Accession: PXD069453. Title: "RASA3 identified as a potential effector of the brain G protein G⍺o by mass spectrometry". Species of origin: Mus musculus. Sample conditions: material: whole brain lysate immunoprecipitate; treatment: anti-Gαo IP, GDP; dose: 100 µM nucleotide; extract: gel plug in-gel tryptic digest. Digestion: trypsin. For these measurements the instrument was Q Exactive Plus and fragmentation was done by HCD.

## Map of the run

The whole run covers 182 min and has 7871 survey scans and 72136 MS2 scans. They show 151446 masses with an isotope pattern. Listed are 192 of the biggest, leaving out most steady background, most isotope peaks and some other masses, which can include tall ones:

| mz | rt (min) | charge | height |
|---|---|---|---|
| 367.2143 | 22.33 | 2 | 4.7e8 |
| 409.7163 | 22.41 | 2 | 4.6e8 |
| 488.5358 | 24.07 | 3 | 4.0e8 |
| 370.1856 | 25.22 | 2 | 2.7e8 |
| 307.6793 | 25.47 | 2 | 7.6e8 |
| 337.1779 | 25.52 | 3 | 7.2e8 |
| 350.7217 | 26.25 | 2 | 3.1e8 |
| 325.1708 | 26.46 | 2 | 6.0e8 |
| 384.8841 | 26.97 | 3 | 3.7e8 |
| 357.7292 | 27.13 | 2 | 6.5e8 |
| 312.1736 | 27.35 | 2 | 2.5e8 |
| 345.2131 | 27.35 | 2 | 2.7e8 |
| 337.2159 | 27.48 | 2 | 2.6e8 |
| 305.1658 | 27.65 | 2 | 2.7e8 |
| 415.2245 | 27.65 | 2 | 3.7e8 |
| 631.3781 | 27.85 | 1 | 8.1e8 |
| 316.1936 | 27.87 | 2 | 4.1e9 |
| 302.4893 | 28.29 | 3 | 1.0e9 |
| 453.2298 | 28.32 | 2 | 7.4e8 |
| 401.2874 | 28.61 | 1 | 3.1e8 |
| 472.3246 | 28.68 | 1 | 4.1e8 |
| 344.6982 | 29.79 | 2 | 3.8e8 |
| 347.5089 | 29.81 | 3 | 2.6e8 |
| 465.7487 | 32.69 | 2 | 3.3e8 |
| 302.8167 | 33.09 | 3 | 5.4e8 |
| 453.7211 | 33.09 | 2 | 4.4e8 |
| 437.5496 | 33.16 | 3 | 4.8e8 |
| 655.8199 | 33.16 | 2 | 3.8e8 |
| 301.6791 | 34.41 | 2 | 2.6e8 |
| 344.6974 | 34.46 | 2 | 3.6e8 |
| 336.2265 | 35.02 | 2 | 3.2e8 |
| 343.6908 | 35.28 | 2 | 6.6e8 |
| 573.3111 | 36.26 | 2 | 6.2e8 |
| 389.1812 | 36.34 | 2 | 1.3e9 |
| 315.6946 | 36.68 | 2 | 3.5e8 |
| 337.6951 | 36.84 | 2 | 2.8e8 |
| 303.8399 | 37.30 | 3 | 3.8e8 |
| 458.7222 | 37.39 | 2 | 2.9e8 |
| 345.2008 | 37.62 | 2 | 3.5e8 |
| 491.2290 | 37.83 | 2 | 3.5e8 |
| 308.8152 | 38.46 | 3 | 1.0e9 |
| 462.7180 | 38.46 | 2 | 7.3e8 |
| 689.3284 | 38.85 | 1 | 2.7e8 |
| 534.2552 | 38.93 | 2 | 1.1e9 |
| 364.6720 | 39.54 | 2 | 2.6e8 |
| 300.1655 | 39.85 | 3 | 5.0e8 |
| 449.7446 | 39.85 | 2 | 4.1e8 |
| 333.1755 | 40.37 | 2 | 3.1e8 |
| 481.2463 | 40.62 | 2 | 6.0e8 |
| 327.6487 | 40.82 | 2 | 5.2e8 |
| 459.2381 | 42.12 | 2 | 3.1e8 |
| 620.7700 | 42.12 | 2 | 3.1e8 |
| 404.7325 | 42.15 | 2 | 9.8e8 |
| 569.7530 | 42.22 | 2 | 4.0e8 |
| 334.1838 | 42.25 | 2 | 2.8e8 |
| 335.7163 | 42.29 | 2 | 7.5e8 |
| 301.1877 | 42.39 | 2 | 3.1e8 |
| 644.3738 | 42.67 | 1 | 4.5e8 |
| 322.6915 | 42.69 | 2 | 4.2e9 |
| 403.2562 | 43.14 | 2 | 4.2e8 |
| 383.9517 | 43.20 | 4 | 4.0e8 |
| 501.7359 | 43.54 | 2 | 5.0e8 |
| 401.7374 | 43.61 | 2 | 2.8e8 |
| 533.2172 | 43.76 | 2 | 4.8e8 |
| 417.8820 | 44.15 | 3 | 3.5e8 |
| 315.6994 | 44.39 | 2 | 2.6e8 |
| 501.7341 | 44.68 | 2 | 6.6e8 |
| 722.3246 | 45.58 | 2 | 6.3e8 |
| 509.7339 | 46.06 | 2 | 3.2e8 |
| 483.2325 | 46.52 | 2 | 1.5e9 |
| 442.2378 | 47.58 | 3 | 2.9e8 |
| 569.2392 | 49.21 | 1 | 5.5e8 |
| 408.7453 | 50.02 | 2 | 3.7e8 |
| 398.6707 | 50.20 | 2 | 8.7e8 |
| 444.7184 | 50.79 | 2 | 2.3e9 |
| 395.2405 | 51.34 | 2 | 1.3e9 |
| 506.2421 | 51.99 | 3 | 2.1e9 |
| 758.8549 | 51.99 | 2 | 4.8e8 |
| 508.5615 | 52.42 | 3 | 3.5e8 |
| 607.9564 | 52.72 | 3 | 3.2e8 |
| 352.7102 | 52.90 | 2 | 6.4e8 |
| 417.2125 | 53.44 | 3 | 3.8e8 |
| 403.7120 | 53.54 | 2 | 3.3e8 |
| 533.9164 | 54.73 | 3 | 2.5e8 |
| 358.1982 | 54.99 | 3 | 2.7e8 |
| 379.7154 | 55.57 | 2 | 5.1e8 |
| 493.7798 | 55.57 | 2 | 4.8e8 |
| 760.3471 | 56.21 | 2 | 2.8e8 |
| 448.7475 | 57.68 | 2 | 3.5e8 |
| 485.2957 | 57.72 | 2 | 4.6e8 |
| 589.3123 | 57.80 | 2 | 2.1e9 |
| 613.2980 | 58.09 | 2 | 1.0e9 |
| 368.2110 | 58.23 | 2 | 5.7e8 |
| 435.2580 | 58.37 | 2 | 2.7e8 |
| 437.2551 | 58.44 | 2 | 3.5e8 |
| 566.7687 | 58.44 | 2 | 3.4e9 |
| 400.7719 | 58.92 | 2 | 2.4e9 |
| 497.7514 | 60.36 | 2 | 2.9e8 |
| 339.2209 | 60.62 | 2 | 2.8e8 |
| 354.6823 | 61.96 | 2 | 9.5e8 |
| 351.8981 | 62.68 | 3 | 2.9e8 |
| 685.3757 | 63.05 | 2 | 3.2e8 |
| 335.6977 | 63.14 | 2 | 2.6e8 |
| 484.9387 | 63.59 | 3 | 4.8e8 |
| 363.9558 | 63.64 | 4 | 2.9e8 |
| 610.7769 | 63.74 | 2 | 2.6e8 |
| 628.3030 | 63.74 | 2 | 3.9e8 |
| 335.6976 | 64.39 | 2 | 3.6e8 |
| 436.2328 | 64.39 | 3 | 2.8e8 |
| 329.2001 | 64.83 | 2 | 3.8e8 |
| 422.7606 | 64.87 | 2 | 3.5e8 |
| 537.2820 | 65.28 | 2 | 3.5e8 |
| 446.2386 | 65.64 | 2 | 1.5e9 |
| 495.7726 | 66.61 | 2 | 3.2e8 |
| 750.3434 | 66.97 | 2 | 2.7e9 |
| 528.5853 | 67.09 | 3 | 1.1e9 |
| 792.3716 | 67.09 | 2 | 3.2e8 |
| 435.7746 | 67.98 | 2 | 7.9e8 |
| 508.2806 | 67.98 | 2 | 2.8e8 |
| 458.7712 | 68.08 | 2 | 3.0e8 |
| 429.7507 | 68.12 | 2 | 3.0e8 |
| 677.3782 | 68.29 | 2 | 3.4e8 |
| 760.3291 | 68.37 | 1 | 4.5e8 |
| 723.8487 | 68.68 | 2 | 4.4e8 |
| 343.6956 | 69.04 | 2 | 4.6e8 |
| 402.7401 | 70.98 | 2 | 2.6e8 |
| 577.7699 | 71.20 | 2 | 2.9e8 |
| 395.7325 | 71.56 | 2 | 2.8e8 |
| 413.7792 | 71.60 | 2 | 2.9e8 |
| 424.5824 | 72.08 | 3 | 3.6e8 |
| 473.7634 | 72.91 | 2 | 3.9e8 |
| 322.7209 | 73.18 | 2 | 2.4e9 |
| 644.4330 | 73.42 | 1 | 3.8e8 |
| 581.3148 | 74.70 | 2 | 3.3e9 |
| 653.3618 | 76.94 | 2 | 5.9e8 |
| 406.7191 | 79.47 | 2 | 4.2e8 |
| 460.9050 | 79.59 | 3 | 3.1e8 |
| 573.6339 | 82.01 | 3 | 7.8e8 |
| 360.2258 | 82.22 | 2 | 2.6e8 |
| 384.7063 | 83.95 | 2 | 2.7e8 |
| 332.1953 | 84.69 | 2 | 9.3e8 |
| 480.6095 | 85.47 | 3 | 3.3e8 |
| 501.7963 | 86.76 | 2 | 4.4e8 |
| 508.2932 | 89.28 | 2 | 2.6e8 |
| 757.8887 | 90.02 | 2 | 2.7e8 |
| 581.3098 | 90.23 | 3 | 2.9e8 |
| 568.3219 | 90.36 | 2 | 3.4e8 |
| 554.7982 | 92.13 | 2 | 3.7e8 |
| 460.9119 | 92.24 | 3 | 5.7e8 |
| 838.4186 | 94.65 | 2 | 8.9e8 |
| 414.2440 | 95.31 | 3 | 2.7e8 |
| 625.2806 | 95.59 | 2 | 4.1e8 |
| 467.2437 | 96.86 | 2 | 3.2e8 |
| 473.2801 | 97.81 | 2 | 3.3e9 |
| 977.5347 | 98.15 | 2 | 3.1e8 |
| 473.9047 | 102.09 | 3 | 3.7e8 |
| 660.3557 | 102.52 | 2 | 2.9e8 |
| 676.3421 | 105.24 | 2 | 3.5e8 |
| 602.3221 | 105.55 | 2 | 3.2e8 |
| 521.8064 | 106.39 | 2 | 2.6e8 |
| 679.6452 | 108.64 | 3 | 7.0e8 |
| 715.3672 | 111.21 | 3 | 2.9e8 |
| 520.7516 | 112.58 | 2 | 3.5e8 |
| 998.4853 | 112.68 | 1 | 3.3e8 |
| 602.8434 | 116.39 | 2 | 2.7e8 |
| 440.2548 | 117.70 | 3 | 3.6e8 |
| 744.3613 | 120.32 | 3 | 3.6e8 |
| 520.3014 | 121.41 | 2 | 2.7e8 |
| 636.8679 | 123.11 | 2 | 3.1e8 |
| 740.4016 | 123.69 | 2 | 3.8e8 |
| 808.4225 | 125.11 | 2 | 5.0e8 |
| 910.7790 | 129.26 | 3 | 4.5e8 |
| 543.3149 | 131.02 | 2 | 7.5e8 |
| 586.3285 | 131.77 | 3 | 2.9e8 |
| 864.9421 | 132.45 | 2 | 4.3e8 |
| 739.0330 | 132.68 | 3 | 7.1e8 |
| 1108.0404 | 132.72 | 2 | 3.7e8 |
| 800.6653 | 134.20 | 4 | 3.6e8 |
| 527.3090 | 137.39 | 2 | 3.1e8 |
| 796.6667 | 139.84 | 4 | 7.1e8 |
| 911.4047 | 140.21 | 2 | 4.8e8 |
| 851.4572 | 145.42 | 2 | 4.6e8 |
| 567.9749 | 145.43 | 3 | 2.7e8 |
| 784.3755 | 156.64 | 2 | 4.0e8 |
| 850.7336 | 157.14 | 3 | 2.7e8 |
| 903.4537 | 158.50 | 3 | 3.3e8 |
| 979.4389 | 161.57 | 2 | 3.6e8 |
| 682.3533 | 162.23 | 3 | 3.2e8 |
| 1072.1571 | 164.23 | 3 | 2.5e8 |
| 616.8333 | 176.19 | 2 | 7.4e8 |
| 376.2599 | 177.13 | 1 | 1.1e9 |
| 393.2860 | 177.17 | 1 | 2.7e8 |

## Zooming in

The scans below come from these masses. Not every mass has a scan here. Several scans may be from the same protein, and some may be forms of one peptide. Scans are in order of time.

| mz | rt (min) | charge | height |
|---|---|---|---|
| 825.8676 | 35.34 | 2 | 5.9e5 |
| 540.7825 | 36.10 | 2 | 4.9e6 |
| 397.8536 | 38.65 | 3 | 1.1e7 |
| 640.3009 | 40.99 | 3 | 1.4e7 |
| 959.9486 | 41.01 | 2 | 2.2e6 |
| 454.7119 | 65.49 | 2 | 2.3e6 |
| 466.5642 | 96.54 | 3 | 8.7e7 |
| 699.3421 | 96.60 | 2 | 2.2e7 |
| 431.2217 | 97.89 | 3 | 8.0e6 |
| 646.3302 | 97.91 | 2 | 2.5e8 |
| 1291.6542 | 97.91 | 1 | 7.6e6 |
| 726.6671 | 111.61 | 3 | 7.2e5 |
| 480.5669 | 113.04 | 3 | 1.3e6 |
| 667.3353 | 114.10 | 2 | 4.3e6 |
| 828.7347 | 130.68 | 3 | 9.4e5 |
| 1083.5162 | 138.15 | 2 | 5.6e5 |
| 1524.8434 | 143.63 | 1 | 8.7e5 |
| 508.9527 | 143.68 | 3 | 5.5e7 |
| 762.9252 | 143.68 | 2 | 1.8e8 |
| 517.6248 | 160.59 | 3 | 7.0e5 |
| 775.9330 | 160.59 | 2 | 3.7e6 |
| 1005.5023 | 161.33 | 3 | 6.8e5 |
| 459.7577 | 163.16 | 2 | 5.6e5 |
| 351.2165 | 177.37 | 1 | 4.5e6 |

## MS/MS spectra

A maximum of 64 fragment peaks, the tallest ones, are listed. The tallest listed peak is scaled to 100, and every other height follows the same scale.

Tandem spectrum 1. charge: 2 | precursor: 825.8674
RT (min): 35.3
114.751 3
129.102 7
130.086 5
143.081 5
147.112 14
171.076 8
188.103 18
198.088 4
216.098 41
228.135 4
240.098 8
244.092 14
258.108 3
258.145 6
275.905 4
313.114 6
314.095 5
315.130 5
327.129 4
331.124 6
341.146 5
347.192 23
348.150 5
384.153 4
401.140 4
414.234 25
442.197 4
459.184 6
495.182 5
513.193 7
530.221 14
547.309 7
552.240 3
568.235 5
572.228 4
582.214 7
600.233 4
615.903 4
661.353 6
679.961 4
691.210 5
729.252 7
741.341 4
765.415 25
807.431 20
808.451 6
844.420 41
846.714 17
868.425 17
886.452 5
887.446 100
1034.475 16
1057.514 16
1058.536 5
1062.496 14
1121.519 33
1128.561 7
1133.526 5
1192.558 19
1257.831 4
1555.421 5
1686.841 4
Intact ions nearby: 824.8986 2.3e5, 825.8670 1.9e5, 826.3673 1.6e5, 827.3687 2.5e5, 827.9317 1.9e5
Ion assignments: 147.112 = y1, 347.192 = y3, 547.309 = y5, 661.353 = y6, 887.446 = y8, 1034.475 = y9, 1121.519 = y10, 1192.558 = y11, 216.098 = b2, 331.124 = b3, 459.184 = b4, 530.221 = b5, 129.102 = y1-H2O, 130.086 = y1-NH3, 258.145 = y2-H2O, 1057.514 = y10-CH4SO, 198.088 = b2-H2O, 313.114 = b3-H2O, 314.095 = b3-NH3, 513.193 = b5-NH3, 600.233 = b6-NH3, 188.103 = a2, 244.092 = internal DQ, 315.130 = internal DQA, 341.146 = internal PEN
Peptide candidates: {"NTDQASM[+15.9949]PENTVAQ[+0.9840]K": "98%"}
From: Myosin-10 (Myh10, Q61879)

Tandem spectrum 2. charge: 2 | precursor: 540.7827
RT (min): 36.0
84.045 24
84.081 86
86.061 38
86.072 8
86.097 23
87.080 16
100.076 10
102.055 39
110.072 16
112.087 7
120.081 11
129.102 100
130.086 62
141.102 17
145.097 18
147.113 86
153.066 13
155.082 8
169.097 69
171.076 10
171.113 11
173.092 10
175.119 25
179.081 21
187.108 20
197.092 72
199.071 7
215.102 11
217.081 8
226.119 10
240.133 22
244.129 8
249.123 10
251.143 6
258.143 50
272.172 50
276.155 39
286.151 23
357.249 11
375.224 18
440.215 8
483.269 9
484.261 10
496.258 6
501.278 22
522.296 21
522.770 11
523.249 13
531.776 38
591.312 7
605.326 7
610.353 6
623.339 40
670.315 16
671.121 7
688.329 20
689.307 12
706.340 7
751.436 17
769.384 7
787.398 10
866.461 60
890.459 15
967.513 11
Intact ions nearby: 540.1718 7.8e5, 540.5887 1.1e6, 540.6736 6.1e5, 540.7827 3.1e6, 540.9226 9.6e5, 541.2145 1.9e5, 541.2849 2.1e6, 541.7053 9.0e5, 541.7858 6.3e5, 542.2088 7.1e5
Ion assignments: 147.113 = y1, 276.155 = y2, 375.224 = y3, 522.296 = y4, 623.339 = y5, 751.436 = y6, 866.461 = y7, 967.513 = y8, 484.261 = y8++, 215.102 = b2, 706.340 = b6, 129.102 = y1-H2O, 130.086 = y1-NH3, 258.143 = y2-H2O, 605.326 = y5-H2O, 197.092 = b2-H2O, 440.215 = b4-H2O, 688.329 = b6-H2O, 689.307 = b6-NH3, 787.398 = b7-H2O, 86.061 = a1, 187.108 = a2, 531.776 = precursor-H2O++, 199.071 = internal TD-H2O, 217.081 = internal TD, 244.129 = internal DK, 249.123 = internal TF, 84.045 = immonium E-H2O, 84.081 = immonium K-NH3, 102.055 = immonium E, 120.081 = immonium F
Peptide candidates: {"[+42.0106]-ATDKTFVEK": "90%"}
From: Myosin-10 (Myh10, Q61879)

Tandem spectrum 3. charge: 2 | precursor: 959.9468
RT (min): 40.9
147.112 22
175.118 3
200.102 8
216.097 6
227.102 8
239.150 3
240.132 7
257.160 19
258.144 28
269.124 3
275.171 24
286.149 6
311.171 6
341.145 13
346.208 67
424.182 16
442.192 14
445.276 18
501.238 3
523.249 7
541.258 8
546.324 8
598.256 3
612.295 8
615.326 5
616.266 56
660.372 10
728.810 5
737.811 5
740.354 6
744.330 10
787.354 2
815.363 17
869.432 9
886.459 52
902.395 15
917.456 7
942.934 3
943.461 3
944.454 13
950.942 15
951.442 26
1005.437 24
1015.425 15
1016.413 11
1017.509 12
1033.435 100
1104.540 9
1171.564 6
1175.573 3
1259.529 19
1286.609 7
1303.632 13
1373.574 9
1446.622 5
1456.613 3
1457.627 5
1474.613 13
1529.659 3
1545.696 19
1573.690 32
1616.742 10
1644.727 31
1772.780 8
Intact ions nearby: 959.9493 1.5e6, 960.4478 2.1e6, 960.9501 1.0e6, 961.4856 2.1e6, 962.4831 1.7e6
Ion assignments: 147.112 = y1, 275.171 = y2, 346.208 = y3, 445.276 = y4, 546.324 = y5, 660.372 = y6, 886.459 = y8, 1017.509 = y9, 1104.540 = y10, 1175.573 = y11, 1303.632 = y12, 286.149 = b2, 501.238 = b4, 616.266 = b5, 744.330 = b6, 815.363 = b7, 902.395 = b8, 1033.435 = b9, 1259.529 = b11, 1373.574 = b12, 1474.613 = b13, 737.811 = b13++, 1573.690 = b14, 787.354 = b14++, 1644.727 = b15, 1772.780 = b16, 257.160 = y2-H2O, 258.144 = y2-NH3, 869.432 = y8-NH3, 1286.609 = y12-NH3, 269.124 = b2-NH3, 598.256 = b5-H2O, 1015.425 = b9-H2O, 1016.413 = b9-NH3, 1456.613 = b13-H2O, 728.810 = b13-H2O++, 1005.437 = a9, 1446.622 = a13, 1545.696 = a14, 950.942 = precursor-H2O++, 951.442 = precursor-NH3++, 200.102 = internal QA, 216.097 = internal NT, 227.102 = internal PE, 341.145 = internal PEN, 442.192 = internal PENT, 541.258 = internal PENTV, 612.295 = internal PENTVA, 1457.627 = b13-H2O iso1
Peptide candidates: {"ERNTDQASMPENTVAQK": "98%"}
From: Myosin-10 (Myh10, Q61879)

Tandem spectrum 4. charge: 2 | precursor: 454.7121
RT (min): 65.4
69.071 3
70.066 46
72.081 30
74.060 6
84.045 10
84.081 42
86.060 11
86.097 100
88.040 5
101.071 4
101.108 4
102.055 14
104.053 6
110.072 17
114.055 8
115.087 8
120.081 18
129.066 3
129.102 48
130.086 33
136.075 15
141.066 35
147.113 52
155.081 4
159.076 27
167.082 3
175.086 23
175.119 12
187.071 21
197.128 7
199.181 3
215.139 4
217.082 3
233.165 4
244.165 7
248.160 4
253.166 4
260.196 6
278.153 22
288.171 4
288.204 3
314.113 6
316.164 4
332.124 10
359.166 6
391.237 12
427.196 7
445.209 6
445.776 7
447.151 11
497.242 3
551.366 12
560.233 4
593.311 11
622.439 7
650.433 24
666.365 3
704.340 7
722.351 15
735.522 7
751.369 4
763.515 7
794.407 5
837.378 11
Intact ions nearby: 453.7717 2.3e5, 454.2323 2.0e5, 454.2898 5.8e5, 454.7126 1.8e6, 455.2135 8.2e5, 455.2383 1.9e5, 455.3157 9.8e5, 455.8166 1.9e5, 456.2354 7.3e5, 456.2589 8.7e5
Ion assignments: 147.113 = y1, 278.153 = y2, 391.237 = y3, 593.311 = y4, 722.351 = y5, 837.378 = y6, 187.071 = b2, 129.102 = y1-H2O, 130.086 = y1-NH3, 704.340 = y5-H2O, 159.076 = a2, 427.196 = internal EW[+15.9949]L-H2O, 445.209 = internal EW[+15.9949]L, 447.151 = internal DEW[+15.9949], 560.233 = internal DEW[+15.9949]L, 84.045 = immonium E-H2O, 84.081 = immonium K-NH3, 86.097 = immonium L/I, 88.040 = immonium D, 101.108 = immonium K, 102.055 = immonium E, 104.053 = immonium M
Peptide candidates: {"ADEW[+15.9949]LMK": "90%"}
From: Myosin-10 (Myh10, Q61879) (or a close relative)

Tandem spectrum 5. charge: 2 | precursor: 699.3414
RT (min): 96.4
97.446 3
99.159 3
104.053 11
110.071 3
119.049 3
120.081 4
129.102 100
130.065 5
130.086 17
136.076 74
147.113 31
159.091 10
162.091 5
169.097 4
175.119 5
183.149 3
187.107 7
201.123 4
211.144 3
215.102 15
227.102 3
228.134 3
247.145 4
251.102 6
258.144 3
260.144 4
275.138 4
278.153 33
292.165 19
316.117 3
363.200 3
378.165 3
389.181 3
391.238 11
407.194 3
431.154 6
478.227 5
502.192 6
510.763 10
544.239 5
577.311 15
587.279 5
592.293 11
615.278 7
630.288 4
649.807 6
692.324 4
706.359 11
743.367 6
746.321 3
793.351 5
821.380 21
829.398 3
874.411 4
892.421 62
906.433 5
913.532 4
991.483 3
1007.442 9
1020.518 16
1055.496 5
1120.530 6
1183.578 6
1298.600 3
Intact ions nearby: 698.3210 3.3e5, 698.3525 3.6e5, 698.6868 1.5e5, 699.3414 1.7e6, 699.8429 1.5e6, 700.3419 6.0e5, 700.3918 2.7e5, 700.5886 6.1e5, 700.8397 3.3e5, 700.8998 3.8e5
Compared with scan 4, this peptide measures about 489.26 Da heavier. Shared peaks include scan 4's y1, y2 and y3.
Ion assignments: 147.113 = y1, 278.153 = y2, 391.238 = y3, 577.311 = y4, 706.359 = y5, 892.421 = y7, 1020.518 = y8, 510.763 = y8++, 1183.578 = y9, 592.293 = y9++, 1298.600 = y10, 649.807 = y10++, 215.102 = b2, 378.165 = b3, 692.324 = b6, 1007.442 = b8, 1120.530 = b9, 129.102 = y1-H2O, 130.086 = y1-NH3, 260.144 = y2-H2O, 874.411 = y7-H2O, 187.107 = a2, 292.165 = internal YK, 363.200 = internal YKA, 407.194 = internal DYK, 431.154 = internal DEW, 478.227 = internal DYKA, 502.192 = internal ADEW, 544.239 = internal DEWL, 104.053 = immonium M, 136.076 = immonium Y, 159.091 = immonium W
Peptide candidates: {"VDYKADEWLMK": "99%"}
From: Myosin-10 (Myh10, Q61879) (or a close relative)

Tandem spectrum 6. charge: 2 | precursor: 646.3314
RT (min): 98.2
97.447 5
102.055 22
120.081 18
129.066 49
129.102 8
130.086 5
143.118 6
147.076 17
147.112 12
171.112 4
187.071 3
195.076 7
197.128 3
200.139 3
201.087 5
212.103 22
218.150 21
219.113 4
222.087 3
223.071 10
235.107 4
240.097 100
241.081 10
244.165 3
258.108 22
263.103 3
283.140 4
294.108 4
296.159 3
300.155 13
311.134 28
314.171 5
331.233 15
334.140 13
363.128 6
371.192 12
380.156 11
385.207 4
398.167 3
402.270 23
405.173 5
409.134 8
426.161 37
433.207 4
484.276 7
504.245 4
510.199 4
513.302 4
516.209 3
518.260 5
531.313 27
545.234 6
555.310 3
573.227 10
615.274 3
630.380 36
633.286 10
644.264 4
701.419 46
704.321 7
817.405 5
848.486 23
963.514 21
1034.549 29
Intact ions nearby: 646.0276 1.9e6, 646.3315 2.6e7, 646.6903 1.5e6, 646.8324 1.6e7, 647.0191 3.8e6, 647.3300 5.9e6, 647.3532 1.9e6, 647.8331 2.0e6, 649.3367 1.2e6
Ion assignments: 147.112 = y1, 218.150 = y2, 331.233 = y3, 402.270 = y4, 531.313 = y5, 630.380 = y6, 701.419 = y7, 848.486 = y8, 963.514 = y9, 1034.549 = y10, 258.108 = b2, 129.102 = y1-H2O, 130.086 = y1-NH3, 200.139 = y2-H2O, 513.302 = y5-H2O, 240.097 = b2-H2O, 241.081 = b2-NH3, 311.134 = b3-H2O, 426.161 = b4-H2O, 573.227 = b5-H2O, 644.264 = b6-H2O, 102.055 = a1, 143.118 = internal AV-CO, 171.112 = internal AV, 187.071 = internal AD, 201.087 = internal EA, 219.113 = internal FA, 235.107 = internal DF-CO, 263.103 = internal DF, 296.159 = internal EAL-H2O, 300.155 = internal AVE, 314.171 = internal EAL, 334.140 = internal ADF, 371.192 = internal AVEA, 385.207 = internal EALA, 405.173 = internal ADFA, 433.207 = internal DFAV, 120.081 = immonium F
Peptide candidates: {"EQADFAVEALAK": "99%"}
From: Myosin-10 (Myh10, Q61879)

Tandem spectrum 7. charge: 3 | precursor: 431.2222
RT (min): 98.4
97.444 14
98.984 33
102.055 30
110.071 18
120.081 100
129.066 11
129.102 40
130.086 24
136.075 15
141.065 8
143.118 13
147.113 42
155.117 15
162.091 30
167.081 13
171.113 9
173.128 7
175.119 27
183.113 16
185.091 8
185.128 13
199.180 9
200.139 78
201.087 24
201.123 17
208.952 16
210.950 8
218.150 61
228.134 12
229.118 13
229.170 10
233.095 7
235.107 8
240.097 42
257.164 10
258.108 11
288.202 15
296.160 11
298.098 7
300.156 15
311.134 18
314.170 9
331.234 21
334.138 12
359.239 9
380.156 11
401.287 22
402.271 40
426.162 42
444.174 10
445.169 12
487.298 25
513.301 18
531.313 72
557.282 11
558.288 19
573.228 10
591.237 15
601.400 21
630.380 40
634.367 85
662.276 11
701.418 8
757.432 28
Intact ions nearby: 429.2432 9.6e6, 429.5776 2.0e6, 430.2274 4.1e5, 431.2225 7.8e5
The same neutral mass as scan 6, at another charge and at about the same time. Recurring here: scan 6's b2, y1, y2, y3, y4, y5, y6 and y7.
Ion assignments: 147.113 = y1, 218.150 = y2, 331.234 = y3, 402.271 = y4, 531.313 = y5, 630.380 = y6, 701.418 = y7, 258.108 = b2, 444.174 = b4, 591.237 = b5, 662.276 = b6, 129.102 = y1-H2O, 130.086 = y1-NH3, 200.139 = y2-H2O, 201.123 = y2-NH3, 513.301 = y5-H2O, 240.097 = b2-H2O, 311.134 = b3-H2O, 426.162 = b4-H2O, 573.228 = b5-H2O, 102.055 = a1, 143.118 = internal AV-CO, 171.113 = internal AV, 185.128 = internal AL, 201.087 = internal EA, 229.118 = internal VE, 296.160 = internal EAL-H2O, 300.156 = internal AVE, 314.170 = internal EAL, 334.138 = internal ADF, 120.081 = immonium F
Peptide candidates: {"EQADFAVEALAK": "99%"}
From: Myosin-10 (Myh10, Q61879)

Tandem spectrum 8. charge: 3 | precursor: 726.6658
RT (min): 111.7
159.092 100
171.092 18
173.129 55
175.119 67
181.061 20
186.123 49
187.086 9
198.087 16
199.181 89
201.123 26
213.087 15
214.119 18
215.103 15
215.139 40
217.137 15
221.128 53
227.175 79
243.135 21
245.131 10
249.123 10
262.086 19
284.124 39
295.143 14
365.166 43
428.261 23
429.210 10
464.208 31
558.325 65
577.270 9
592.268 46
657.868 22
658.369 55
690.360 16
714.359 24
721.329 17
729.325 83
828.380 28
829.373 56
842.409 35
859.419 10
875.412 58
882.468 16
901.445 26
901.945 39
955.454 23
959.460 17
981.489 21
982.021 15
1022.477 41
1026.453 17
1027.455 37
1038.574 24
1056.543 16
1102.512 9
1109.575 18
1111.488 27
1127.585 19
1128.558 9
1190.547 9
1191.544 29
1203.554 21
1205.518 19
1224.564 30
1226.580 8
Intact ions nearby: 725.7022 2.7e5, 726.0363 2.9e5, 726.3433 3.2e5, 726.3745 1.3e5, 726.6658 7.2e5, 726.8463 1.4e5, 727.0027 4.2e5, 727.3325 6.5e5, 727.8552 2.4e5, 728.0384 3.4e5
Ion assignments: 175.119 = y1, 464.208 = y4, 592.268 = y5, 729.325 = y6, 365.166 = y6++, 842.409 = y7, 1056.543 = y9, 1127.585 = y10, 901.445 = y16++, 262.086 = b2, 1109.575 = y10-H2O, 198.087 = b2-CH4SO, 901.945 = y16++ iso1
Peptide candidates: {"NM[+15.9949]DPLNDNVATLLHQSSDR, carrying a sodium ion in place of a proton (+21.982 Da) at an undetermined site": "90%"}
From: Myosin-10 (Myh10, Q61879)

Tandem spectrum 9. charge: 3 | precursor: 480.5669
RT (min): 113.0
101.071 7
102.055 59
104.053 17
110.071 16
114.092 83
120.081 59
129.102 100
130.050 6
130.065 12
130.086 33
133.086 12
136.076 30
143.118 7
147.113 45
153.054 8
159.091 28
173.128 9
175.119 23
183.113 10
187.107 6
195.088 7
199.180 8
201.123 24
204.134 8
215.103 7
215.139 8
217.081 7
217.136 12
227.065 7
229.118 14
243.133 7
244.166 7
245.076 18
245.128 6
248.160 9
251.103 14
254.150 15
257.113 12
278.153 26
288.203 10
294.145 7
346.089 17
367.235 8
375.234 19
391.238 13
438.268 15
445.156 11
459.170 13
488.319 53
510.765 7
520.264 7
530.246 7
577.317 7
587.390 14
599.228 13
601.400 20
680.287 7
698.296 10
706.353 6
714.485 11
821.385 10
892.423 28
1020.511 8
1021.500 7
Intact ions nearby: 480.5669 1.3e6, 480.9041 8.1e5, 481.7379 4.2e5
Against scan 5, this peptide measures about 42.01 Da heavier. Recurring here: scan 5's y1, y2, y3, y4, y5, y7, y8 and y8++. Moved by the same mass: that scan's b2 to 257.113.
Ion assignments: 147.113 = y1, 278.153 = y2, 391.238 = y3, 577.317 = y4, 706.353 = y5, 821.385 = y6, 892.423 = y7, 1020.511 = y8, 510.765 = y8++, 257.113 = b2, 129.102 = y1-H2O, 130.086 = y1-NH3, 114.092 = a1, 229.118 = a2, 102.055 = immonium E, 104.053 = immonium M, 136.076 = immonium Y, 159.091 = immonium W
Peptide candidates: {"[+42.0106]-VDYKADEWLMK": "85%"}
From: Myosin-10 (Myh10, Q61879) (or a close relative)

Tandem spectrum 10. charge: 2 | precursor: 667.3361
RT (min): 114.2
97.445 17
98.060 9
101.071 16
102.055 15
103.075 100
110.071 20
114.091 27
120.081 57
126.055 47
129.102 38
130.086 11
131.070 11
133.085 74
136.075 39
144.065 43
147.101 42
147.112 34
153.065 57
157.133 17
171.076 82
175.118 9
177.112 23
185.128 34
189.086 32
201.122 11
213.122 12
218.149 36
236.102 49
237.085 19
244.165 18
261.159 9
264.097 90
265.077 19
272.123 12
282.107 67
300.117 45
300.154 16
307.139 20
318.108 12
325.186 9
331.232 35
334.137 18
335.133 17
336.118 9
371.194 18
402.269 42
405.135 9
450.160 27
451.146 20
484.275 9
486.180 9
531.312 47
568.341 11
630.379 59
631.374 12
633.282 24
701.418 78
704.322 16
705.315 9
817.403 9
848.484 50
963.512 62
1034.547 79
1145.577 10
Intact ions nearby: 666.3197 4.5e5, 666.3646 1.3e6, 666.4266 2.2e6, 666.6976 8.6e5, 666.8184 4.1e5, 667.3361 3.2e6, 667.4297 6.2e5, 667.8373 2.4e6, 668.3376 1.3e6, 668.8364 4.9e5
Compared with scan 6, the neutral mass is about 42.01 Da heavier. The peaks in common include scan 6's y3, y4, y5, y6, y7, y8, y9 and y10. Moved by the same mass: that scan's b2 to 300.117.
Ion assignments: 147.112 = y1, 218.149 = y2, 331.232 = y3, 402.269 = y4, 531.312 = y5, 630.379 = y6, 701.418 = y7, 848.484 = y8, 963.512 = y9, 1034.547 = y10, 300.117 = b2, 486.180 = b4, 129.102 = y1-H2O, 130.086 = y1-NH3, 201.122 = y2-NH3, 1145.577 = y11-NH3, 282.107 = b2-H2O, 144.065 = a1, 272.123 = a2, 300.154 = internal AVE, 334.137 = internal ADF, 371.194 = internal AVEA, 101.071 = immonium Q, 102.055 = immonium E, 120.081 = immonium F
Peptide candidates: {"[+42.0106]-EQADFAVEALAK": "85%"}
From: Myosin-10 (Myh10, Q61879)

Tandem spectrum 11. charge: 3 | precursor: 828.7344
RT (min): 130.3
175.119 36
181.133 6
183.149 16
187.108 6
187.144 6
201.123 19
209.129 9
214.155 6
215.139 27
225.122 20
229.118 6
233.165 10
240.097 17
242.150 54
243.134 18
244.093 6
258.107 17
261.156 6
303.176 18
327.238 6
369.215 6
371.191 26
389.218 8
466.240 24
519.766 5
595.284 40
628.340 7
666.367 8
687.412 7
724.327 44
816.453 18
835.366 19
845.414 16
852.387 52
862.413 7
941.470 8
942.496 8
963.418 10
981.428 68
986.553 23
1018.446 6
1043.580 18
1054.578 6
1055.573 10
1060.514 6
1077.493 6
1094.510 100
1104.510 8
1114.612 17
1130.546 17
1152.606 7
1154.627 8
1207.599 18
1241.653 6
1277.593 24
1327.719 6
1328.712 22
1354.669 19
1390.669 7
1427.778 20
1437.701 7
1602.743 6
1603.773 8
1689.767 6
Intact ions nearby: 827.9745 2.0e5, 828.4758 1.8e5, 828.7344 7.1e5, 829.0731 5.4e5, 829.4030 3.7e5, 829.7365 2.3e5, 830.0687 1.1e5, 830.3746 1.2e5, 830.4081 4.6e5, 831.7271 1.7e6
Ion assignments: 175.119 = y1, 303.176 = y2, 466.240 = y3, 595.284 = y4, 724.327 = y5, 852.387 = y6, 981.428 = y7, 1094.510 = y8, 1207.599 = y9, 1354.669 = y10, 1602.743 = y12, 242.150 = b2, 371.191 = b3, 1130.546 = b9, 1277.593 = b10, 1390.669 = b11, 835.366 = y6-NH3, 963.418 = y7-H2O, 1077.493 = y8-NH3, 1437.701 = y11-CH4SO, 225.122 = b2-NH3, 214.155 = a2, 215.139 = internal Q[+0.9840]L-CO, 243.134 = internal Q[+0.9840]L, 258.107 = internal QQ[+0.9840]
Peptide candidates: {"LQQ[+0.9840]LFNHTM[+15.9949]FILEQEEYQR": "90%", "LQ[+0.9840]QLFNHTM[+15.9949]FILEQEEYQR": "5%"}
The site of the modification is ambiguous.
From: Myosin-10 (Myh10, Q61879) (or a close relative)

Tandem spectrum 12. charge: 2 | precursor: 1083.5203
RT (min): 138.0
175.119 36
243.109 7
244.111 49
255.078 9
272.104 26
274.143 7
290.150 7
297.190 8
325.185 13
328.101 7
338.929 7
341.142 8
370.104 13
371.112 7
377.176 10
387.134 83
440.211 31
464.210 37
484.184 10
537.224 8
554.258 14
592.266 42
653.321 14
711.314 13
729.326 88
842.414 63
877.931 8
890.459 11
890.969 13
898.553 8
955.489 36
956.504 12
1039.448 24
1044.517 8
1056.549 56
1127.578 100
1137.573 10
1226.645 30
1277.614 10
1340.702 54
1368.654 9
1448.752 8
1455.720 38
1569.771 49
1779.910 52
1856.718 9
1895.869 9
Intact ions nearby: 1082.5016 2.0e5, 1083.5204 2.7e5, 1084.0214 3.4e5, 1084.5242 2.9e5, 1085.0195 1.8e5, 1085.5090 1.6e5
Compared with scan 8, this peptide measures about 11.95 Da lighter. Shared peaks include that scan's y1, y4, y5, y6, y7, y9 and y10.
Ion assignments: 175.119 = y1, 290.150 = y2, 377.176 = y3, 464.210 = y4, 592.266 = y5, 729.326 = y6, 842.414 = y7, 955.489 = y8, 1056.549 = y9, 1127.578 = y10, 1226.645 = y11, 1340.702 = y12, 1455.720 = y13, 1569.771 = y14, 1779.910 = y16, 890.459 = y16++, 272.104 = b2, 387.134 = b3, 484.184 = b4, 711.314 = b6, 1039.448 = b9, 255.078 = b2-NH3, 370.104 = b3-NH3, 244.111 = a2, 325.185 = internal PLN, 440.211 = internal DPLN, 554.258 = internal PLNDN, 653.321 = internal PLNDNV
Peptide candidates: {"[+26.0157]-NMDPLNDNVATLLHQSSDR": "85%"}
From: Myosin-10 (Myh10, Q61879)

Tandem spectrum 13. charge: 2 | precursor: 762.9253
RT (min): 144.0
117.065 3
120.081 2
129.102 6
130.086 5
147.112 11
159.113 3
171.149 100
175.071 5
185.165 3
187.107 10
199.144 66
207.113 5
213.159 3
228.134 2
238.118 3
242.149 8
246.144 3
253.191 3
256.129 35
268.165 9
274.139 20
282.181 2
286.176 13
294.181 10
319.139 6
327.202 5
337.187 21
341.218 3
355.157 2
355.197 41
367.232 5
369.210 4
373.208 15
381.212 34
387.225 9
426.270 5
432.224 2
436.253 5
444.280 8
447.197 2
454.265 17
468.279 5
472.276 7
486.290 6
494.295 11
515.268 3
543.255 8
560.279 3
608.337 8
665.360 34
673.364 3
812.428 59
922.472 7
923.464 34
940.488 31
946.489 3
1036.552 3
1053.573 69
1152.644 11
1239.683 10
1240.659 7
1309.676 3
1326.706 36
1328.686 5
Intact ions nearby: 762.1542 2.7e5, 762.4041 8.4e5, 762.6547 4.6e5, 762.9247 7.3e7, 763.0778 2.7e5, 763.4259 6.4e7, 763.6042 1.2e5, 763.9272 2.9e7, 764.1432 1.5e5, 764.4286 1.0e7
Ion assignments: 147.112 = y1, 294.181 = y2, 381.212 = y3, 494.295 = y4, 608.337 = y5, 665.360 = y6, 812.428 = y7, 940.488 = y8, 1053.573 = y9, 1152.644 = y10, 1239.683 = y11, 1326.706 = y12, 199.144 = b2, 286.176 = b3, 373.208 = b4, 472.276 = b5, 129.102 = y1-H2O, 130.086 = y1-NH3, 922.472 = y8-H2O, 923.464 = y8-NH3, 1036.552 = y9-NH3, 1309.676 = y12-NH3, 268.165 = b3-H2O, 355.197 = b4-H2O, 454.265 = b5-H2O, 171.149 = a2, 444.280 = a5, 159.113 = internal VS-CO, 175.071 = internal SS, 185.165 = internal VL-CO, 187.107 = internal VS, 213.159 = internal VL, 228.134 = internal NI, 242.149 = internal LQ, 256.129 = internal VSS-H2O, 274.139 = internal VSS, 319.139 = internal FGN, 341.218 = internal VLQ, 387.225 = internal SSVL, 432.224 = internal FGNI, 447.197 = internal QFGN, 120.081 = immonium F
Peptide candidates: {"VVSSVLQFGNISFK": "99%"}
From: Myosin-10 (Myh10, Q61879)

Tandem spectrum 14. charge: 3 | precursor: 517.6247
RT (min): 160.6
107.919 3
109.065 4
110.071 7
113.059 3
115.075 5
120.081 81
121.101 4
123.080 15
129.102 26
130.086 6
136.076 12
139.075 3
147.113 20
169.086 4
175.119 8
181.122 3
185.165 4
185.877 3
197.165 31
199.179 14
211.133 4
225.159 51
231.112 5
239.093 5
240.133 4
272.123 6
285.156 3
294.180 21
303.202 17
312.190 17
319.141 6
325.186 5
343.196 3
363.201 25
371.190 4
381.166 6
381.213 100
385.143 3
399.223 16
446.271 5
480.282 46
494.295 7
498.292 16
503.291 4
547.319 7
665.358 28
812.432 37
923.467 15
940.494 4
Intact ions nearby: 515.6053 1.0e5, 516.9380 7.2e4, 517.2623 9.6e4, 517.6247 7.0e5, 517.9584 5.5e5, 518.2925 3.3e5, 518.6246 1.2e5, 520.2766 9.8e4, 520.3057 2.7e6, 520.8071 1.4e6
Relative to scan 13, the neutral mass is about 26.02 Da heavier. Recurring here: that scan's y1, y2, y3, y4, y6, y7 and y8. Shifted by that mass: that scan's b2 to 225.159, b3 to 312.190, b4 to 399.223, b5 to 498.292.
Ion assignments: 147.113 = y1, 294.180 = y2, 381.213 = y3, 494.295 = y4, 665.358 = y6, 812.432 = y7, 940.494 = y8, 225.159 = b2, 312.190 = b3, 399.223 = b4, 498.292 = b5, 129.102 = y1-H2O, 130.086 = y1-NH3, 363.201 = y3-H2O, 923.467 = y8-NH3, 480.282 = b5-H2O, 197.165 = a2, 285.156 = internal GNI, 319.141 = internal FGN, 120.081 = immonium F
Peptide candidates: {"[+26.0157]-VVSSVLQFGNISFK": "90%"}
From: Myosin-10 (Myh10, Q61879)

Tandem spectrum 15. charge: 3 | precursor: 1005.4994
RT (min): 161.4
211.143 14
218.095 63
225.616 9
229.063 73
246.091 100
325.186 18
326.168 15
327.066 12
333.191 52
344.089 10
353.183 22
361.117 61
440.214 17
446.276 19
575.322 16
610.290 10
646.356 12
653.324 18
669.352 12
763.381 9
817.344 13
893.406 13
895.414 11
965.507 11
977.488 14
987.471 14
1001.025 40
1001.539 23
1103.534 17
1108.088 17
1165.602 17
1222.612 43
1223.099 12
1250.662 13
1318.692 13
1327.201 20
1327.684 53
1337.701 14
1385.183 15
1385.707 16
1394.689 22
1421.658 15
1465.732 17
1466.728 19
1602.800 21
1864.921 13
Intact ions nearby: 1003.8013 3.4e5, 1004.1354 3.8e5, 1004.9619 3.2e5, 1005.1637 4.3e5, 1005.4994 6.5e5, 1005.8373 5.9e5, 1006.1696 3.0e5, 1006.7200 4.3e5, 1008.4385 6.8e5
Ion assignments: 333.191 = y2, 446.276 = y3, 575.322 = y4, 646.356 = y5, 1250.662 = y10, 1337.701 = y11, 669.352 = y11++, 1465.732 = y12, 1602.800 = y13, 965.507 = y16++, 1001.025 = y17++, 1108.088 = y19++, 1165.602 = y20++, 1222.612 = y21++, 1327.684 = y23++, 1385.183 = y24++, 246.091 = b2, 361.117 = b3, 1318.692 = y23-H2O++, 229.063 = b2-NH3, 344.089 = b3-NH3, 1394.689 = b13-H2O, 218.095 = a2, 211.143 = internal PL, 325.186 = internal PLN, 440.214 = internal DPLN, 1466.728 = y12 iso1
Peptide candidates: {"NMDPLNDN[+0.9840]VATLLHQSSDRFVAELWK": "90%"}
From: Myosin-10 (Myh10, Q61879)

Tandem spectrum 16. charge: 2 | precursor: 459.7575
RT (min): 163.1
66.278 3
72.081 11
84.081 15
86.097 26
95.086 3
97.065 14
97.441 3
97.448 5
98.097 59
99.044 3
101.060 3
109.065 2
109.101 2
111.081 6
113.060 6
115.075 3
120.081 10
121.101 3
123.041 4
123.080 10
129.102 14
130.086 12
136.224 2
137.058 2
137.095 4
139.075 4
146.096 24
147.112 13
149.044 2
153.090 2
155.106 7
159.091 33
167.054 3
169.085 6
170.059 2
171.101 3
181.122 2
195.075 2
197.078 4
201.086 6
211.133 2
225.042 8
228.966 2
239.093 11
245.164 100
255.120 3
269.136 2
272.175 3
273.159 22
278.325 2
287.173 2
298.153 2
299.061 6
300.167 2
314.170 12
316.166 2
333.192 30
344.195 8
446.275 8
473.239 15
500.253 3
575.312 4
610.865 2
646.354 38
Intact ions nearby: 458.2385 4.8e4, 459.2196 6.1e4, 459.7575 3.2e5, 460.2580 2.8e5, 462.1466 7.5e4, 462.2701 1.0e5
Against scan 15, this peptide measures about 2095.98 Da lighter. Recurring here: that scan's y2, y3, y4 and y5.
Ion assignments: 147.112 = y1, 333.192 = y2, 446.275 = y3, 575.312 = y4, 646.354 = y5, 273.159 = b2, 344.195 = b3, 473.239 = b4, 129.102 = y1-H2O, 130.086 = y1-NH3, 316.166 = y2-NH3, 146.096 = a1, 245.164 = a2, 201.086 = internal AE, 272.175 = internal LW-CO, 300.167 = internal LW, 314.170 = internal AEL, 500.253 = internal AELW, 72.081 = immonium V, 84.081 = immonium K-NH3, 86.097 = immonium L/I, 120.081 = immonium F, 159.091 = immonium W
Peptide candidates: {"[+26.0157]-FVAELWK": "85%"}
From: Myosin-10 (Myh10, Q61879)

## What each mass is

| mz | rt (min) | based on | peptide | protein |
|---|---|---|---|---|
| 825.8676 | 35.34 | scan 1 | NTDQASM[+15.9949]PENTVAQ[+0.9840]K | Myh10 |
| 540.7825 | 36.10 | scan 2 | [+42.0106]-ATDKTFVEK | Myh10 |
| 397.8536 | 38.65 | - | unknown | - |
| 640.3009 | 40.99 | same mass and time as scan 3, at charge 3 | ERNTDQASMPENTVAQK | Myh10 |
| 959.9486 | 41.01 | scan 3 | ERNTDQASMPENTVAQK | Myh10 |
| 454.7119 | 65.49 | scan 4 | ADEW[+15.9949]LMK | Myh10 (or a close relative) |
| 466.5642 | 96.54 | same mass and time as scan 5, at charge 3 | VDYKADEWLMK | Myh10 (or a close relative) |
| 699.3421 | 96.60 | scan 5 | VDYKADEWLMK | Myh10 (or a close relative) |
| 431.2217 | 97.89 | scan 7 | EQADFAVEALAK | Myh10 |
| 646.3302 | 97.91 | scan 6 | EQADFAVEALAK | Myh10 |
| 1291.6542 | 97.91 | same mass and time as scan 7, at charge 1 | EQADFAVEALAK | Myh10 |
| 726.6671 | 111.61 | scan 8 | NM[+15.9949]DPLNDNVATLLHQSSDR plus a sodium ion in place of a proton (+21.982 Da), site not determined | Myh10 |
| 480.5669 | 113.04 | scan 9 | [+42.0106]-VDYKADEWLMK | Myh10 (or a close relative) |
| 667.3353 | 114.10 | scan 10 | [+42.0106]-EQADFAVEALAK | Myh10 |
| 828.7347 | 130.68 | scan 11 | LQQ[+0.9840]LFNHTM[+15.9949]FILEQEEYQR (site uncertain) | Myh10 (or a close relative) |
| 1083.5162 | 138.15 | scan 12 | [+26.0157]-NMDPLNDNVATLLHQSSDR | Myh10 |
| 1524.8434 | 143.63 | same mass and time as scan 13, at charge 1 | VVSSVLQFGNISFK | Myh10 |
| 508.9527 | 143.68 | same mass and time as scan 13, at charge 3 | VVSSVLQFGNISFK | Myh10 |
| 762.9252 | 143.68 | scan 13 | VVSSVLQFGNISFK | Myh10 |
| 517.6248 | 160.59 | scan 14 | [+26.0157]-VVSSVLQFGNISFK | Myh10 |
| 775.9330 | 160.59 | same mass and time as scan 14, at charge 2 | [+26.0157]-VVSSVLQFGNISFK | Myh10 |
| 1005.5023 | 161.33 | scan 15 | NMDPLNDN[+0.9840]VATLLHQSSDRFVAELWK | Myh10 |
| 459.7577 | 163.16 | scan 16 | [+26.0157]-FVAELWK | Myh10 |
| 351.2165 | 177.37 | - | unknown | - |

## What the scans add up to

- Scans 1, 2, 3, 4, 5, 6, 7, 8, 9, 10, 11, 12, 13, 14, 15 and 16: 11 peptides of Myosin-10 (Myh10, Q61879). These scans cover residues 349-362, 364-380, 415-426, 483-501, 544-552 and 584-620 of its 1976 residues. 3 of the peptides could also come from a close relative.